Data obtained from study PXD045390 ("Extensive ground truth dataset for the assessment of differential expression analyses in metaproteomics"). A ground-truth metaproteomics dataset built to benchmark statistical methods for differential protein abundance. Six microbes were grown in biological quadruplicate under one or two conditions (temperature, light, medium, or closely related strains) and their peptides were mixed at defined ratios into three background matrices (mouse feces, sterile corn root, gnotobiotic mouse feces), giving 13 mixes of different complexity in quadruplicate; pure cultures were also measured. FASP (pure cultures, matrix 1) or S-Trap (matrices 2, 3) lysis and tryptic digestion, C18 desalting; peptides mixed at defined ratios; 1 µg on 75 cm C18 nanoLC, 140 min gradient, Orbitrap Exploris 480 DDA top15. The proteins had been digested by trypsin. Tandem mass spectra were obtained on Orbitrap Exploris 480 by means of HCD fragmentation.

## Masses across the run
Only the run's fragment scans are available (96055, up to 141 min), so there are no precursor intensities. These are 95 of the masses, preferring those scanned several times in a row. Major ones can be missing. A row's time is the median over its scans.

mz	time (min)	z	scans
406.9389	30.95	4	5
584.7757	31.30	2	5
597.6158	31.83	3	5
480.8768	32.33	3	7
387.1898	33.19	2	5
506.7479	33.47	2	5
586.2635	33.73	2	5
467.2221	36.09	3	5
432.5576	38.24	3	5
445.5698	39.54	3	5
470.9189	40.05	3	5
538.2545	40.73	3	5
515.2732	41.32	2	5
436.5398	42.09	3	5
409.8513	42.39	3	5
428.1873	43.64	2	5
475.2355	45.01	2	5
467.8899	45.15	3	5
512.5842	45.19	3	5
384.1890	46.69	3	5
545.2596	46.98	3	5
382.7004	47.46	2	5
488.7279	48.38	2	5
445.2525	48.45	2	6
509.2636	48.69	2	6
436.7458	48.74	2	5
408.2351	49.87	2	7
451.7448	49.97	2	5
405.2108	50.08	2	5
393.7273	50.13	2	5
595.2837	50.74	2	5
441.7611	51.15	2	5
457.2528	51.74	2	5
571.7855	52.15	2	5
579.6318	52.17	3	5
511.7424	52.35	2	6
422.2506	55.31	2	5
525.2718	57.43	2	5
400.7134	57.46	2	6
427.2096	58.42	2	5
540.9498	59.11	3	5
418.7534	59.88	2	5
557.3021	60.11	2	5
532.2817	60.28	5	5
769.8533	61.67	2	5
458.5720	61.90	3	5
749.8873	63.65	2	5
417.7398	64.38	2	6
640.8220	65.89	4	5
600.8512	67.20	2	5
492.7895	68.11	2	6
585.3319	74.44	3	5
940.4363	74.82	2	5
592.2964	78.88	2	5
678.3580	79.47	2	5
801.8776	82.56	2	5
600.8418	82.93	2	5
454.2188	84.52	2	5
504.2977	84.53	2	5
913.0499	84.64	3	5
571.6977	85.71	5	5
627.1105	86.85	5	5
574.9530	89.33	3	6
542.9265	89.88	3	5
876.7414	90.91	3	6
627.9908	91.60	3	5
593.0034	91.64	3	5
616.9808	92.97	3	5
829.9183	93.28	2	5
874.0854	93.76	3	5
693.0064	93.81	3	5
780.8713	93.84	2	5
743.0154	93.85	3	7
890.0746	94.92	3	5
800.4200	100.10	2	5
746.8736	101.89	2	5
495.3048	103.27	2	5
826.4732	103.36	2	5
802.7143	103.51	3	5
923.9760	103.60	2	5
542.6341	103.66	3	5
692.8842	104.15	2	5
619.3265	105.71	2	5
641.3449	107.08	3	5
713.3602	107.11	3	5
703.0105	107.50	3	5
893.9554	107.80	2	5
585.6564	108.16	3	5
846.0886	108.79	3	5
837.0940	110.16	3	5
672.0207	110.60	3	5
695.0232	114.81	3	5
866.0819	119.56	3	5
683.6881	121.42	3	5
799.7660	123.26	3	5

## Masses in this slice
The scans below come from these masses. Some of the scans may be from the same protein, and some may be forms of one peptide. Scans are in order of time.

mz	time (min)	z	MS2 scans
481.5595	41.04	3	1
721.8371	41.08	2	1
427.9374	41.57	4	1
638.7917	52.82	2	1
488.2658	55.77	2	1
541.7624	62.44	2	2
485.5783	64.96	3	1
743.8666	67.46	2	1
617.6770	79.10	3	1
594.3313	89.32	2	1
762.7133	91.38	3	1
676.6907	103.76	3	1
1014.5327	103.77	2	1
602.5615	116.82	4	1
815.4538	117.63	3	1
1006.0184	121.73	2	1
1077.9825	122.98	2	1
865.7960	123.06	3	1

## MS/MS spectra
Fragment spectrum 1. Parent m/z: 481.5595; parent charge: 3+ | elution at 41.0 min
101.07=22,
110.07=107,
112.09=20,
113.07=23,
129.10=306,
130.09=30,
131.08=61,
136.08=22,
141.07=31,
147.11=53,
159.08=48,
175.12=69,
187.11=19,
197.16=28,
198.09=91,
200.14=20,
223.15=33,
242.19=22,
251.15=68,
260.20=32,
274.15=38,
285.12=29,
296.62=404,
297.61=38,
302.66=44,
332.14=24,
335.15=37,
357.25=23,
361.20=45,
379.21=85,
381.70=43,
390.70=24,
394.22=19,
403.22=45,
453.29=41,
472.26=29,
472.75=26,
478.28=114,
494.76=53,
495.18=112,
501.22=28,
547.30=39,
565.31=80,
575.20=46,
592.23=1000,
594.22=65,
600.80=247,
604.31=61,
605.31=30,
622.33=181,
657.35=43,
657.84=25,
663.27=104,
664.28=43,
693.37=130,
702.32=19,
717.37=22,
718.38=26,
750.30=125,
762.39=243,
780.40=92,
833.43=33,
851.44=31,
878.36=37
Best candidate: HLQVSGASAPC[Carbamidomethyl]C[Carbamidomethyl]R
Match confidence: very strong
Other contenders: n/a
Peak identities:
101.07,immonium Q
110.07,immonium H
112.09,immonium R-NH3
131.08,AS-CO internal
141.07,AS-H2O internal
159.08,AS internal
175.12,y1
187.11,VS internal
223.15,a2
251.15,b2
274.15,b5-H2O 2+
296.62,y4 2+
302.66,b6-H2O 2+
332.14,y5 2+
335.15,y2
361.20,b3-H2O
379.21,b3
381.70,b8-H2O 2+
390.70,b8 2+
478.28,b4
495.18,y3
547.30,b5-H2O
565.31,b5
575.20,y4-NH3
592.23,y4
604.31,b6-H2O
605.31,b6-NH3
622.33,b6
663.27,y5
693.37,b7
750.30,y6
762.39,b8-H2O
780.40,b8
833.43,b9-H2O
851.44,b9
878.36,y8

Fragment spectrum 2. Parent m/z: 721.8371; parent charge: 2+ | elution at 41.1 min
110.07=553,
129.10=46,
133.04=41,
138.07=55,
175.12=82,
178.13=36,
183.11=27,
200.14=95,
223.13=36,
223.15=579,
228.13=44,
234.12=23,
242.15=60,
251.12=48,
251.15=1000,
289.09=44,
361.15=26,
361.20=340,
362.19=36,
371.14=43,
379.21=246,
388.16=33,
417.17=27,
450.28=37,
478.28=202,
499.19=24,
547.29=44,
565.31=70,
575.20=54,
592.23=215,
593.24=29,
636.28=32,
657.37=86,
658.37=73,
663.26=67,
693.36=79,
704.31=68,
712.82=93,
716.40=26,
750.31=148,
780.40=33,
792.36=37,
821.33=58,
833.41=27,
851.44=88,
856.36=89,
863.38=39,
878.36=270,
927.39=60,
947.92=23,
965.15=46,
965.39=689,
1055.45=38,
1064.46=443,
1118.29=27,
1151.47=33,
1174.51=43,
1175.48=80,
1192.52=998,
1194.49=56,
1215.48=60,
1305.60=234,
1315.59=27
Same neutral mass as scan 1, in a different charge state and at about the same time. The peaks in common include that scan's b7, b8, b9, y1, y4, y5, y6 and y8.
Best candidate: HLQVSGASAPC[Carbamidomethyl]C[Carbamidomethyl]R
Match confidence: very strong
Other contenders: n/a
Peak identities:
110.07,immonium H
133.04,immonium C(cam)
175.12,y1
200.14,QV-CO internal
223.15,a2
228.13,QV internal
242.15,LQ internal
251.15,b2
361.20,b3-H2O
379.21,b3
450.28,a4
478.28,b4
547.29,b5-H2O
565.31,b5
575.20,y4-NH3
592.23,y4
663.26,y5
693.36,b7
712.82,precursor-H2O 2+
750.31,y6
780.40,b8
821.33,y7
833.41,b9-H2O
851.44,b9
878.36,y8
965.39,y9
1064.46,y10
1174.51,y11-H2O
1175.48,y11-NH3
1192.52,y11
1305.60,y12

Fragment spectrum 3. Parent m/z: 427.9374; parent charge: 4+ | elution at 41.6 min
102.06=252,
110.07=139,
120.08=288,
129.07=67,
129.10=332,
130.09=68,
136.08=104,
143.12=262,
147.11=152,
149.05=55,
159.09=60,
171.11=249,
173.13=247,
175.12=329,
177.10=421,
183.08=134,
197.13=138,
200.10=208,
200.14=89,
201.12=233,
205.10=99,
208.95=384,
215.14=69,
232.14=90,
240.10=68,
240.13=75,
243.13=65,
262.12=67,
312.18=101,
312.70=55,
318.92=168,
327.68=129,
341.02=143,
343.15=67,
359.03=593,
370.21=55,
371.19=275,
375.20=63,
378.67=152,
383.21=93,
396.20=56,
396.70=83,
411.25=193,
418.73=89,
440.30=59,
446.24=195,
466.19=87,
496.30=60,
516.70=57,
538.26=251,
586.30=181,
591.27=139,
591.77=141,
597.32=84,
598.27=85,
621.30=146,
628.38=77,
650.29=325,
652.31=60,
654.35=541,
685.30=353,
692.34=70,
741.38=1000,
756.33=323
Best candidate: no peptide assigned

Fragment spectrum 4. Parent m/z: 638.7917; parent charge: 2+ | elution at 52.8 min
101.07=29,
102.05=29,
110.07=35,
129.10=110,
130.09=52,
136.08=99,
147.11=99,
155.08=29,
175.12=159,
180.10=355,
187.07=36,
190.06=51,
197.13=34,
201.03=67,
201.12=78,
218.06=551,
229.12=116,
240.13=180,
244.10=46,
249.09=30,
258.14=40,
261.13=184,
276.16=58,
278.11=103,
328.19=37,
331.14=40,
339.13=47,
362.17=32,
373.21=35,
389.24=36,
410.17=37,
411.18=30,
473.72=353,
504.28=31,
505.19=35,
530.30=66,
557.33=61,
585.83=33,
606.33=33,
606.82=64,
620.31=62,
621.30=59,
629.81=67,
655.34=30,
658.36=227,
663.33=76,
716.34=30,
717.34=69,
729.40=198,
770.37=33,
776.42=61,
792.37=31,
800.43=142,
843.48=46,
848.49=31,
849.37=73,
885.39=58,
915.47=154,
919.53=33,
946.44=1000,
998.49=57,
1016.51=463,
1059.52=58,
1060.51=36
Best candidate: GC[Carbamidomethyl]IPGC[Carbamidomethyl]QSIER
Match confidence: very strong
Other contenders: n/a
Peak identities:
101.07,immonium Q
102.05,immonium E
175.12,y1
190.06,a2
218.06,b2
331.14,b3
473.72,y8 2+
504.28,y4
792.37,y6
946.44,y8
1059.52,y9

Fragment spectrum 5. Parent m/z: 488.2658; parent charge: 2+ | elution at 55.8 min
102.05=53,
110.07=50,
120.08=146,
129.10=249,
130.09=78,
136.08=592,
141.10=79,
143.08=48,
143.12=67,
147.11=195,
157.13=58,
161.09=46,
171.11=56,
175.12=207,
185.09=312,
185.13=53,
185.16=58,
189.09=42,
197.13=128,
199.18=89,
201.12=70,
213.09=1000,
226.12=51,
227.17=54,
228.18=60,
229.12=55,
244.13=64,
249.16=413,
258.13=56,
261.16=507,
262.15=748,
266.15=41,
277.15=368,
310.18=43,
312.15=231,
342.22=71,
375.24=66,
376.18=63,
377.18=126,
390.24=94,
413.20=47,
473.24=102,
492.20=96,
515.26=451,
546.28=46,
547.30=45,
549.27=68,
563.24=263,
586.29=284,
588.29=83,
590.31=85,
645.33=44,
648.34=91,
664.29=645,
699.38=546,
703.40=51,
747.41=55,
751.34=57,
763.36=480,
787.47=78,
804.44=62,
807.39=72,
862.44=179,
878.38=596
Best candidate: IYLAPGGER
Match confidence: strong
Other contenders: n/a
Peak identities:
102.05,immonium E
136.08,immonium Y
175.12,y1
226.12,APG internal
249.16,a2
258.13,y5 2+
277.15,b2
390.24,b3
515.26,y5
586.29,y6
699.38,y7
862.44,y8

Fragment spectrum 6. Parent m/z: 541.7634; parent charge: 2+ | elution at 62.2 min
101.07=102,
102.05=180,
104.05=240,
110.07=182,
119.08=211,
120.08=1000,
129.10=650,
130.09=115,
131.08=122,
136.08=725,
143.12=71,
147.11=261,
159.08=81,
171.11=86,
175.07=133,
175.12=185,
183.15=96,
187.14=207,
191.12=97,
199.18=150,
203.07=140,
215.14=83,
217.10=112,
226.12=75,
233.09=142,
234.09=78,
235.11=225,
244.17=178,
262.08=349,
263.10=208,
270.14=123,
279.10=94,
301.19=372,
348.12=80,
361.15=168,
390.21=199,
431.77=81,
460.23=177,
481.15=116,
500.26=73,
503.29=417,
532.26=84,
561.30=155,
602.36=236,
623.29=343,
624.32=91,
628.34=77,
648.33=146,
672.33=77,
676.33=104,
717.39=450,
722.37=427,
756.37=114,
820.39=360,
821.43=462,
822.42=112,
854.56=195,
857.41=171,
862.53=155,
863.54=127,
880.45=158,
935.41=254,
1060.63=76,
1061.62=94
Best candidate: TC[Carbamidomethyl]VVYGMPR
Match confidence: strong
Other contenders: n/a
Peak identities:
104.05,immonium M
136.08,immonium Y
175.12,y1
234.09,a2
262.08,b2
361.15,b3
722.37,y6
821.43,y7
Likely also present: DSYDVITNR, charge 2, m/z 541.76; its peaks: b2 203.07, y3 390.21, b4 481.15, y4 503.29, y5 602.36, y6 717.39, y7 880.45

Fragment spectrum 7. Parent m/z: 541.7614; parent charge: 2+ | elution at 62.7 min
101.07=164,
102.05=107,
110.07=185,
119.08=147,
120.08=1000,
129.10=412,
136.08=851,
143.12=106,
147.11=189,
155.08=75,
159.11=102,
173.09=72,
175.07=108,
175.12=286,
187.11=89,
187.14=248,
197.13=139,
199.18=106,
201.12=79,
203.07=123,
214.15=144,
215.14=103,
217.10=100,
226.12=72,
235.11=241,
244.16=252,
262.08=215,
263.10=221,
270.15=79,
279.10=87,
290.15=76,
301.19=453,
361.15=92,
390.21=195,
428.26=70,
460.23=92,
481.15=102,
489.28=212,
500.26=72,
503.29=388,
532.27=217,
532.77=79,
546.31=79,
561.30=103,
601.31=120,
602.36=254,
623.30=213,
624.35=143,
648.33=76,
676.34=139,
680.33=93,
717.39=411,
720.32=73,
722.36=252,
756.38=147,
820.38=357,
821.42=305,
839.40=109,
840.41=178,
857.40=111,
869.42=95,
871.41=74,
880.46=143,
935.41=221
Best candidate: DSYDVITNR
Match confidence: strong
Other contenders: n/a
Peak identities:
136.08,immonium Y
175.07,a2
175.12,y1
203.07,b2
390.21,y3
481.15,b4
503.29,y4
602.36,y5
717.39,y6
880.46,y7
Likely also present: TC[Carbamidomethyl]VVYGMPR, charge 2, m/z 541.76; its peaks: b2 262.08, b3 361.15, y4 460.23, y5 623.30, y6 722.36

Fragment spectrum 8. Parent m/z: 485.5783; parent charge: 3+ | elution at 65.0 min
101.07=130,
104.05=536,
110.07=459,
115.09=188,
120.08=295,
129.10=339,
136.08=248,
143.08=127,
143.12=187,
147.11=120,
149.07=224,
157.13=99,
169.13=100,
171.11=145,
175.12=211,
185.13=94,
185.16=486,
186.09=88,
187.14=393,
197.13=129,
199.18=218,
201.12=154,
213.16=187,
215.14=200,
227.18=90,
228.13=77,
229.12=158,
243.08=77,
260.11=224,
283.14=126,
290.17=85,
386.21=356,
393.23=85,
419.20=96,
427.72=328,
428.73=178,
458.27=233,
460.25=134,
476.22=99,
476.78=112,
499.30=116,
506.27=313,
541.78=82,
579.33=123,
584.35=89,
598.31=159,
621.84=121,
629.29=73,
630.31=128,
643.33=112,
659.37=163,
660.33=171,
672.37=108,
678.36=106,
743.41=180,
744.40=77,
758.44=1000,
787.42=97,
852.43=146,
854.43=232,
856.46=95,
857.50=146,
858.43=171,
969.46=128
Best candidate: MQLIDPNHPAYR
Match confidence: very strong
Other contenders: n/a
Peak identities:
101.07,immonium Q
104.05,immonium M
110.07,immonium H
136.08,immonium Y
175.12,y1
243.08,b2-NH3
260.11,b2
419.20,y7-NH3 2+
427.72,y7 2+
476.22,y8-H2O 2+
506.27,y4
541.78,y9 2+
598.31,y10 2+
643.33,y5
854.43,y7
969.46,y8

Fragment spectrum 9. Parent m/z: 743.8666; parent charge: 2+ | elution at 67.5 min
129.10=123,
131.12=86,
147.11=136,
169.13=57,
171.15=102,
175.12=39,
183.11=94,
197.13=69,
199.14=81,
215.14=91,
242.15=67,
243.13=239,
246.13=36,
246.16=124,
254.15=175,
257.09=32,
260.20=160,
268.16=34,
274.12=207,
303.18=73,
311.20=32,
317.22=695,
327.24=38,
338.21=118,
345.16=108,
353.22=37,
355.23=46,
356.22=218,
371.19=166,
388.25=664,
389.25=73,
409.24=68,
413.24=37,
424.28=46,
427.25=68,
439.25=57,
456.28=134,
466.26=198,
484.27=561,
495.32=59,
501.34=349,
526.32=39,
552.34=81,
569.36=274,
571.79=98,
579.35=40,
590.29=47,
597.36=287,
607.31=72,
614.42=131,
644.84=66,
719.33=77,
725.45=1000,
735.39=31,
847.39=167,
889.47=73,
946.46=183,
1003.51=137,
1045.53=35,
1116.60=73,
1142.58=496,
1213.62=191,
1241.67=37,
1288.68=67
Best candidate: LC[Carbamidomethyl]APVVQEATDGAR
Match confidence: very strong
Other contenders: n/a
Peak identities:
175.12,y1
246.13,a2
246.16,y2
268.16,APV internal
274.12,b2
303.18,y3
345.16,b3
571.79,y11 2+
590.29,y6
607.31,y12 2+
719.33,y7
847.39,y8
946.46,y9
1045.53,y10
1142.58,y11
1213.62,y12

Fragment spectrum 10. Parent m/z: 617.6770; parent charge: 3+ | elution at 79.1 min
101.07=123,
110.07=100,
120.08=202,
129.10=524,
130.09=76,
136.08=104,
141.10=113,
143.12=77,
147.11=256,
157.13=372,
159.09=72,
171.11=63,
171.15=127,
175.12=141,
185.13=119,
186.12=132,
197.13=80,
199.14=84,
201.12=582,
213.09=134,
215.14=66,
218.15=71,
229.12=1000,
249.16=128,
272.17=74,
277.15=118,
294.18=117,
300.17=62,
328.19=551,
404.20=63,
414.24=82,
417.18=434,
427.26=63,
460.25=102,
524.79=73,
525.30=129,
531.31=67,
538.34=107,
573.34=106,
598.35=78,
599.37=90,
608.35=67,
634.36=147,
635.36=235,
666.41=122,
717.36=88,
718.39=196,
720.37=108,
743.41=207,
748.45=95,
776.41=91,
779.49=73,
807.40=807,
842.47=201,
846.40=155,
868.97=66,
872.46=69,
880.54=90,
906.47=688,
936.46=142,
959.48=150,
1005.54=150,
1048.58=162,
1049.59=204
Best candidate: IGKDEIDAQTLQHIIR selected as M+1
Match confidence: strong
Other contenders: n/a
Peak identities:
101.07,immonium Q
110.07,immonium H
141.10,b3-H2O 2+
143.12,a2
171.11,b2
175.12,y1
414.24,b4
531.31,y9-H2O 2+
538.34,y4
666.41,y5
776.41,y13 2+
779.49,y6
868.97,y15 2+
880.54,y7

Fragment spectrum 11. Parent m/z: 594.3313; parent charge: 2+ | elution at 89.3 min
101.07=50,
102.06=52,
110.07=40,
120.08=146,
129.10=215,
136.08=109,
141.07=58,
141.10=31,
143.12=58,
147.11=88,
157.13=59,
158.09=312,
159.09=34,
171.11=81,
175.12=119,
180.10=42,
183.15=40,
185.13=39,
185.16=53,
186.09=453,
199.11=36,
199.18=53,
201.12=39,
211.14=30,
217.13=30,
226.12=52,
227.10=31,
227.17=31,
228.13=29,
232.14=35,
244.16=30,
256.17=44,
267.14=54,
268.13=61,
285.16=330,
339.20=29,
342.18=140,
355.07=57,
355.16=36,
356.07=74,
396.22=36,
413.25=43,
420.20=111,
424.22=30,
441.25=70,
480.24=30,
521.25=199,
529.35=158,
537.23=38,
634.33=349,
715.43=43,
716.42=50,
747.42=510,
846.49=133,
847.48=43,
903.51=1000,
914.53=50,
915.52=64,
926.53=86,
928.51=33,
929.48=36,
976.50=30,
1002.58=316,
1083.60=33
Best candidate: NAVGVILTGMGR
Match confidence: very strong
Other contenders: n/a
Peak identities:
143.12,AV-CO internal
158.09,a2
171.11,AV internal
175.12,y1
186.09,b2
199.18,IL-CO internal
227.17,IL internal
228.13,AVG internal
232.14,y2
256.17,VGV internal
267.14,b3-H2O
268.13,b3-NH3
285.16,b3
342.18,b4
413.25,a5
420.20,y4
424.22,b5-NH3
441.25,b5
521.25,y5
634.33,y6
747.42,y7
846.49,y8
903.51,y9
1002.58,y10

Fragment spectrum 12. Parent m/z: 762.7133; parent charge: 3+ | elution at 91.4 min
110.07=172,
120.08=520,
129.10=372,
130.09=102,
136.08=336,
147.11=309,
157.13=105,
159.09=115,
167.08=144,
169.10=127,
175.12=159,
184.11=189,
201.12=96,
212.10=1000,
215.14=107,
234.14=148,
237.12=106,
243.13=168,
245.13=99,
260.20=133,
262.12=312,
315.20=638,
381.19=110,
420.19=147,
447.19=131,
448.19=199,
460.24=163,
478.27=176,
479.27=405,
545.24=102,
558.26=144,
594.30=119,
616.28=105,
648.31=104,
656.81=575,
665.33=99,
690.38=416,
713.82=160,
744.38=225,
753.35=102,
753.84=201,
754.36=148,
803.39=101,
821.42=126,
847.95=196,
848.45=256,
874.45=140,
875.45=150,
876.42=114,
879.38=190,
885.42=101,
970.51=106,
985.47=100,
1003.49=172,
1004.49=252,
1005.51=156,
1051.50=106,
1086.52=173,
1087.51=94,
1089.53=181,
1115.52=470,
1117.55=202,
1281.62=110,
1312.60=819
Best candidate: FPANC[Carbamidomethyl]PPTVITQHMPPTFTK selected as M+2
Match confidence: weak
Other contenders: FPAN[Deamidated]C[Carbamidomethyl]PPTVITQHMPPTFTK selected as M+1 [very weak]
Peak identities for the first candidate:
110.07,immonium H
120.08,immonium F
129.10,y1-H2O
130.09,y1-NH3
147.11,y1
245.13,b2
478.27,y4-H2O
594.30,y10 2+
690.38,y6
821.42,y7
847.95,y15 2+
848.45,y15 2+ iso1

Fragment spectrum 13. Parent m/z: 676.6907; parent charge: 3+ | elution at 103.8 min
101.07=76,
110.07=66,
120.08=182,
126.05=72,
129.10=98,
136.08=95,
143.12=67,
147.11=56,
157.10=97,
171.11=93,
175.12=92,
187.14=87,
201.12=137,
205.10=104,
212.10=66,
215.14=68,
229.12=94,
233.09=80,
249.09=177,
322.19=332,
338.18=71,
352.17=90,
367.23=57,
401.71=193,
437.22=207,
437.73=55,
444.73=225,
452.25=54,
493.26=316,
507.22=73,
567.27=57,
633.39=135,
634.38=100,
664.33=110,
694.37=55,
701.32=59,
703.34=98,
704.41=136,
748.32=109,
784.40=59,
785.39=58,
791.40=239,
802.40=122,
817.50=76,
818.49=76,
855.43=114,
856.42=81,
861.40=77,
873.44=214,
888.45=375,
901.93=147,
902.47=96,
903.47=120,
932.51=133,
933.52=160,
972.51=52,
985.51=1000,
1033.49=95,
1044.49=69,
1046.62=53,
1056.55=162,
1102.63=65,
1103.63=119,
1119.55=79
Best candidate: QYSQPVVAVAPPPSVADFR
Match confidence: very strong
Other contenders: n/a
Peak identities:
101.07,a1
120.08,immonium F
136.08,immonium Y
143.12,VA-CO internal
171.11,VA internal
175.12,y1
322.19,y2
367.23,PVVA internal
444.73,y8 2+
452.25,PPSVA internal
493.26,y9 2+
507.22,b4
567.27,PPSVAD internal
703.34,b6
784.40,b7-H2O
791.40,y7
802.40,b7
855.43,b8-H2O
856.42,b8-NH3
873.44,b8
888.45,y8
972.51,b9
985.51,y9
1056.55,y10

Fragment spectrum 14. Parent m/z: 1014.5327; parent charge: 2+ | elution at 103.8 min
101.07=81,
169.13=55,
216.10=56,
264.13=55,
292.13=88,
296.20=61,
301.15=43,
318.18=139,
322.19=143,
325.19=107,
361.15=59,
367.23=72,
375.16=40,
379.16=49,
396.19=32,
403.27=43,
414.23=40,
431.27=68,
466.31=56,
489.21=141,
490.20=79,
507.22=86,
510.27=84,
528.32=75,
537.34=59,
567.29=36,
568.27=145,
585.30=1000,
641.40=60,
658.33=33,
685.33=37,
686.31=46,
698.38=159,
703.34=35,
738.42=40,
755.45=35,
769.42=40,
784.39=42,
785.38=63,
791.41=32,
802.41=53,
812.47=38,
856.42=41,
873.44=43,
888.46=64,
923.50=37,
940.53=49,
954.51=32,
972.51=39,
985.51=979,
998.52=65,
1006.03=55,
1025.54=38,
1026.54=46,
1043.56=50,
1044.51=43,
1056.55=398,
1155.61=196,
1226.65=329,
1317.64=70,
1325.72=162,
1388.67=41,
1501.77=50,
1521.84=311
The same neutral mass as scan 13, at another charge and at about the same time. Shared peaks include scan 13's b6, b7, b8, b9, y2, y8, y9 and y10.
Best candidate: QYSQPVVAVAPPPSVADFR
Match confidence: very strong
Other contenders: n/a
Peak identities:
101.07,a1
216.10,SQ internal
264.13,a2
292.13,b2
296.20,PVV internal
322.19,y2
325.19,QPV internal
361.15,b3-H2O
367.23,PVVA internal
379.16,b3
489.21,b4-H2O
490.20,b4-NH3
507.22,b4
537.34,PVVAVA internal
685.33,b6-H2O
686.31,b6-NH3
703.34,b6
784.39,b7-H2O
785.38,b7-NH3
802.41,b7
856.42,b8-NH3
873.44,b8
888.46,y8
954.51,b9-H2O
972.51,b9
985.51,y9
1025.54,b10-H2O
1026.54,b10-H2O iso1
1043.56,b10
1056.55,y10
1155.61,y11
1226.65,y12
1325.72,y13
1521.84,y15

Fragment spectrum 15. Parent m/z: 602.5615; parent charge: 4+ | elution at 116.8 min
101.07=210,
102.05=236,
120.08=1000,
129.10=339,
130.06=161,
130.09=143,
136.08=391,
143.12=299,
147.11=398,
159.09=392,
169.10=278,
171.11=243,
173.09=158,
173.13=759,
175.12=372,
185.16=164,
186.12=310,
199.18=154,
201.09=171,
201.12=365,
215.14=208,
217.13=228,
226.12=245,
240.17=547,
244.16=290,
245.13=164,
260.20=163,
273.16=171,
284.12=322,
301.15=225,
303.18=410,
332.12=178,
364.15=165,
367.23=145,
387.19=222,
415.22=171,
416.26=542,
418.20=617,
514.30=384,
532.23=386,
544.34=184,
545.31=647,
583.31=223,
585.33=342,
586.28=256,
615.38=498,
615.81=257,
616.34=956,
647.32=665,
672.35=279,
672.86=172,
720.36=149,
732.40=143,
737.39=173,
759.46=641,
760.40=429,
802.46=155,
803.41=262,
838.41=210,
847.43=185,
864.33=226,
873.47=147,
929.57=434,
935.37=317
Best candidate: APVN[Deamidated]GHRPSVDVLFDSVAELAGR
Match confidence: weak
Other contenders: n/a
Peak identities:
102.05,immonium E
120.08,immonium F
169.10,b2
175.12,y1
240.17,a3
245.13,b7 3+
273.16,y5 2+
303.18,y3
387.19,SVAE internal
416.26,y4
545.31,y5
615.81,b12 2+
616.34,y6
672.35,b13 2+
737.39,b14-NH3 2+
802.46,y8
803.41,b15 2+
838.41,b16-NH3 2+

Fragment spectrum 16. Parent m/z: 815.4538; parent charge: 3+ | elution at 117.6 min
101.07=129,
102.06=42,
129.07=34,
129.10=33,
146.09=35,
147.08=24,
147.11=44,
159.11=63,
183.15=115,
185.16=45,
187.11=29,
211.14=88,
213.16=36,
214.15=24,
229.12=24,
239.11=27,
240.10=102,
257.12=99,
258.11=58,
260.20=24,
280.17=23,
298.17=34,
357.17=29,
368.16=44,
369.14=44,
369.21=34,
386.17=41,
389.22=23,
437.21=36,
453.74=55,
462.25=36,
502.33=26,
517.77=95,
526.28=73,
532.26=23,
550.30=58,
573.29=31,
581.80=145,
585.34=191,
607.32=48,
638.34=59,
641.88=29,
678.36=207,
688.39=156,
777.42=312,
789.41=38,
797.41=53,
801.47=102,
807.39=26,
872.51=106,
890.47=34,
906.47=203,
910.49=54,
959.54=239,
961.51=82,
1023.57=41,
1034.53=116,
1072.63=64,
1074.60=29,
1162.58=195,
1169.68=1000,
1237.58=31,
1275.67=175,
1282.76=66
Best candidate: VAHELGAVEQQLPLSAIGEEILK
Match confidence: very strong
Other contenders: n/a
Peak identities:
101.07,immonium Q
102.06,immonium E
129.07,GA internal
129.10,y1-H2O
147.11,y1
183.15,LP-CO internal
211.14,LP internal
229.12,VE internal
240.10,EQ-H2O internal
257.12,QQ internal
258.11,EQ internal
260.20,y2
280.17,PLS-H2O internal
298.17,PLS internal
357.17,VEQ internal
368.16,EQQ-H2O internal
386.17,EQQ internal
389.22,b8 2+
437.21,b4
453.74,b9 2+
502.33,y4
517.77,b10 2+
550.30,b5
573.29,b11-NH3 2+
581.80,b11 2+
585.34,y11 2+
607.32,b6
638.34,b12 2+
641.88,y12 2+
678.36,b7
688.39,y6
777.42,b8
801.47,y7
872.51,y8
906.47,b9
959.54,y9
1034.53,b10
1072.63,y10
1162.58,b11
1169.68,y11
1275.67,b12
1282.76,y12

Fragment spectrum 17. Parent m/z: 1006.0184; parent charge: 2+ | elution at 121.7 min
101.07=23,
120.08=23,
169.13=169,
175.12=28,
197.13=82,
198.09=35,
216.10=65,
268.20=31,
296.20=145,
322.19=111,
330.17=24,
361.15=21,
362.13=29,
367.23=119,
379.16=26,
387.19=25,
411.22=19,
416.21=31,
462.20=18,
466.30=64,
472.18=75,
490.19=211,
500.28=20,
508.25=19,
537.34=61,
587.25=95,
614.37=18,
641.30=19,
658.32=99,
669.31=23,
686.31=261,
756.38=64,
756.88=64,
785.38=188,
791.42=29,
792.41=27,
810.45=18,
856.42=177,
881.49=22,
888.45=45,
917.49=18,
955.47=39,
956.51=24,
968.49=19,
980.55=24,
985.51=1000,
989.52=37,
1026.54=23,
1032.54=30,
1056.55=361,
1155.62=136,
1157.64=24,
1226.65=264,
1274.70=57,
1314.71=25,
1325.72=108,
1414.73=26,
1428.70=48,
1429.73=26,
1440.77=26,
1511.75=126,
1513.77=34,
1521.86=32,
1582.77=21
Compared with scan 13, this peptide measures about 17.03 Da lighter. The peaks in common include scan 13's y1, y2, y8, y9 and y10. Moved by the same mass: scan 13's b4 to 490.19, b6 to 686.31, b7 to 785.38, b8 to 856.42.
Best candidate: [Gln->pyro-Glu]-QYSQPVVAVAPPPSVADFR
Match confidence: very strong
Other contenders: n/a
Peak identities:
101.07,immonium Q
120.08,immonium F
169.13,PV-CO internal
175.12,y1
197.13,PV internal
198.09,SQ-H2O internal
216.10,SQ internal
296.20,PVV internal
322.19,y2
361.15,YSQ-H2O internal
362.13,b3
367.23,PVVA internal
379.16,YSQ internal
462.20,a4
466.30,PVVAV internal
472.18,b4-H2O
490.19,b4
508.25,y4
537.34,PVVAVA internal
587.25,b5
658.32,a6
686.31,b6
785.38,b7
856.42,b8
888.45,y8
968.49,y9-NH3
985.51,y9
1056.55,y10
1155.62,y11
1226.65,y12
1325.72,y13

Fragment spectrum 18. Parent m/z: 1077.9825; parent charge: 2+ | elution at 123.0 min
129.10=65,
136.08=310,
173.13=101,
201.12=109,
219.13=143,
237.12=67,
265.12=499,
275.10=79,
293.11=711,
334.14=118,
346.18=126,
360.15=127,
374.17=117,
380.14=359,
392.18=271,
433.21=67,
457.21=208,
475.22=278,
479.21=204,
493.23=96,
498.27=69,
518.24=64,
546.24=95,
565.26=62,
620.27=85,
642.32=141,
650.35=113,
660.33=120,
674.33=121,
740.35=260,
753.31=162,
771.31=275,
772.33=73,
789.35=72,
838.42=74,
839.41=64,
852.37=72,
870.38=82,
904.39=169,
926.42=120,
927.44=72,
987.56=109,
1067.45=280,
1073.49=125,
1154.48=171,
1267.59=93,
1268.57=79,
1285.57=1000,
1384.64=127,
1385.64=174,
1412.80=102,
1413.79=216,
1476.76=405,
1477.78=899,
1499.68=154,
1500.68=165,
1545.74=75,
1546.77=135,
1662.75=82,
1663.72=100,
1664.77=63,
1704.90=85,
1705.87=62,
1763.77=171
Best candidate: EYVTYDVPDFWKDDYSI
Match confidence: very strong
Other contenders: n/a
Peak identities:
136.08,immonium Y
201.12,y2-H2O
219.13,y2
265.12,a2
275.10,b2-H2O
293.11,b2
360.15,PDF internal
374.17,b3-H2O
380.14,TYD internal
392.18,b3
475.22,b4-H2O
479.21,y4-H2O
493.23,b4
674.33,PDFWK internal
740.35,y6
753.31,b6-H2O
771.31,b6
789.35,PDFWKD internal
852.37,b7-H2O
870.38,b7
926.42,y7
1073.49,y8
1285.57,y10
1384.64,y11
1385.64,y11 iso1
1499.68,y12
1500.68,y12 iso1
1662.75,y13
1763.77,y14

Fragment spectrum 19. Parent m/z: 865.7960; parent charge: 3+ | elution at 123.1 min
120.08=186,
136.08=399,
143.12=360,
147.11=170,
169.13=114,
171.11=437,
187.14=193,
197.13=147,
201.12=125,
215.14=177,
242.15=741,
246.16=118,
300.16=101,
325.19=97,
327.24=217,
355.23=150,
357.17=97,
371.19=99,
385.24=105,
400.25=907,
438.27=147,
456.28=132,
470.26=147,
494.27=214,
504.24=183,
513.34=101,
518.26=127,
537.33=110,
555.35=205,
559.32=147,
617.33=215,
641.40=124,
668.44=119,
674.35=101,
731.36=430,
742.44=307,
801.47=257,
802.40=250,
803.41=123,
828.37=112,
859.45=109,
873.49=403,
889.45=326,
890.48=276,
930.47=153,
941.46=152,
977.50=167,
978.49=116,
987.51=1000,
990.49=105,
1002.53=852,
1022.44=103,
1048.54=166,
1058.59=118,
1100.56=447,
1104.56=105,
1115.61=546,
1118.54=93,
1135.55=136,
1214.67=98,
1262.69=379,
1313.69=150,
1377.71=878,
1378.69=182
Best candidate: GLITAVLSSDPEVNVIGQAGDALEAR
Match confidence: very strong
Other contenders: n/a
Peak identities:
143.12,a2
171.11,b2
246.16,y2
300.16,DAL internal
357.17,GDAL internal
385.24,b4
438.27,b5-H2O
456.28,b5
537.33,b6-H2O
555.35,b6
559.32,y5
668.44,b7
674.35,y6
731.36,y7
802.40,y8
930.47,y9
1100.56,y11
1313.69,y13
Likely also present: VAAIDFLEMTQLPGVK, charge 2, m/z 866.47; its peaks: y1 147.11, b3 242.15, b4 355.23, y4 400.25, b5 470.26, b6 617.33, y6 641.40, y7 742.44, y8 873.49, b9 990.49, y9 1002.53, y10 1115.61, y11 1262.69, y12 1377.71

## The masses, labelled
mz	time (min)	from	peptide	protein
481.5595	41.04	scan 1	HLQVSGASAPC[Carbamidomethyl]C[Carbamidomethyl]R	cheB1
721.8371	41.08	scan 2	HLQVSGASAPC[Carbamidomethyl]C[Carbamidomethyl]R	cheB1
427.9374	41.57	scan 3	no label	-
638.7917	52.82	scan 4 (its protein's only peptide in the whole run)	GC[Carbamidomethyl]IPGC[Carbamidomethyl]QSIER	Carbon monooxide dehydrogenase related protein (Q1MM97) (rests on one peptide)
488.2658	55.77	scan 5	IYLAPGGER	cheB1
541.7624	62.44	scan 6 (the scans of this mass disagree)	TC[Carbamidomethyl]VVYGMPR	cheB1
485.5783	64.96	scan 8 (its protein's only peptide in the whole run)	MQLIDPNHPAYR	Transmembrane protein (Q1MD67) (rests on one peptide)
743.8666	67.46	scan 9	LC[Carbamidomethyl]APVVQEATDGAR	cheB1
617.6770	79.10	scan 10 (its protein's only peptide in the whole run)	IGKDEIDAQTLQHIIR selected as M+1	Two-component response regulator transcriptional regulatory protein (Q1MLI1) (rests on one peptide)
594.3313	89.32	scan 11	NAVGVILTGMGR	cheB1
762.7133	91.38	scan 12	FPANC[Carbamidomethyl]PPTVITQHMPPTFTK selected as M+2 (uncertain)	cheB1
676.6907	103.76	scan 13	QYSQPVVAVAPPPSVADFR	cheB1
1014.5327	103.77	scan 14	QYSQPVVAVAPPPSVADFR	cheB1
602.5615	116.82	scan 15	APVN[Deamidated]GHRPSVDVLFDSVAELAGR (uncertain)	cheB1, if the peptide is right
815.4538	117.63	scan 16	VAHELGAVEQQLPLSAIGEEILK	cheB1
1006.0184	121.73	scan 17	[Gln->pyro-Glu]-QYSQPVVAVAPPPSVADFR	cheB1
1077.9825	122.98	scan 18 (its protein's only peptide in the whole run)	EYVTYDVPDFWKDDYSI	Two-component response regulator transcriptional regulatory protein (Q1MLI1) (rests on one peptide)
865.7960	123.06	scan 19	GLITAVLSSDPEVNVIGQAGDALEAR	cheB1

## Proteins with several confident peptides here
- Scans 1, 2, 5, 6, 9, 11, 12, 13, 14, 16, 17 and 19: 9 peptides of Protein-glutamate methylesterase/protein-glutamine glutaminase 1 (cheB1, Q1MLG8, Rhizobium johnstonii). These scans cover residues 18-43, 133-151, 176-195, 204-217, 223-244, 272-283 and 306-337 of its 347 residues. Scan 15 may belong here too.
- Scans 10 and 18: 2 peptides of Two-component response regulator transcriptional regulatory protein (RL0678, Q1MLI1, Rhizobium johnstonii). These scans cover residues 113-145 of its 145 residues.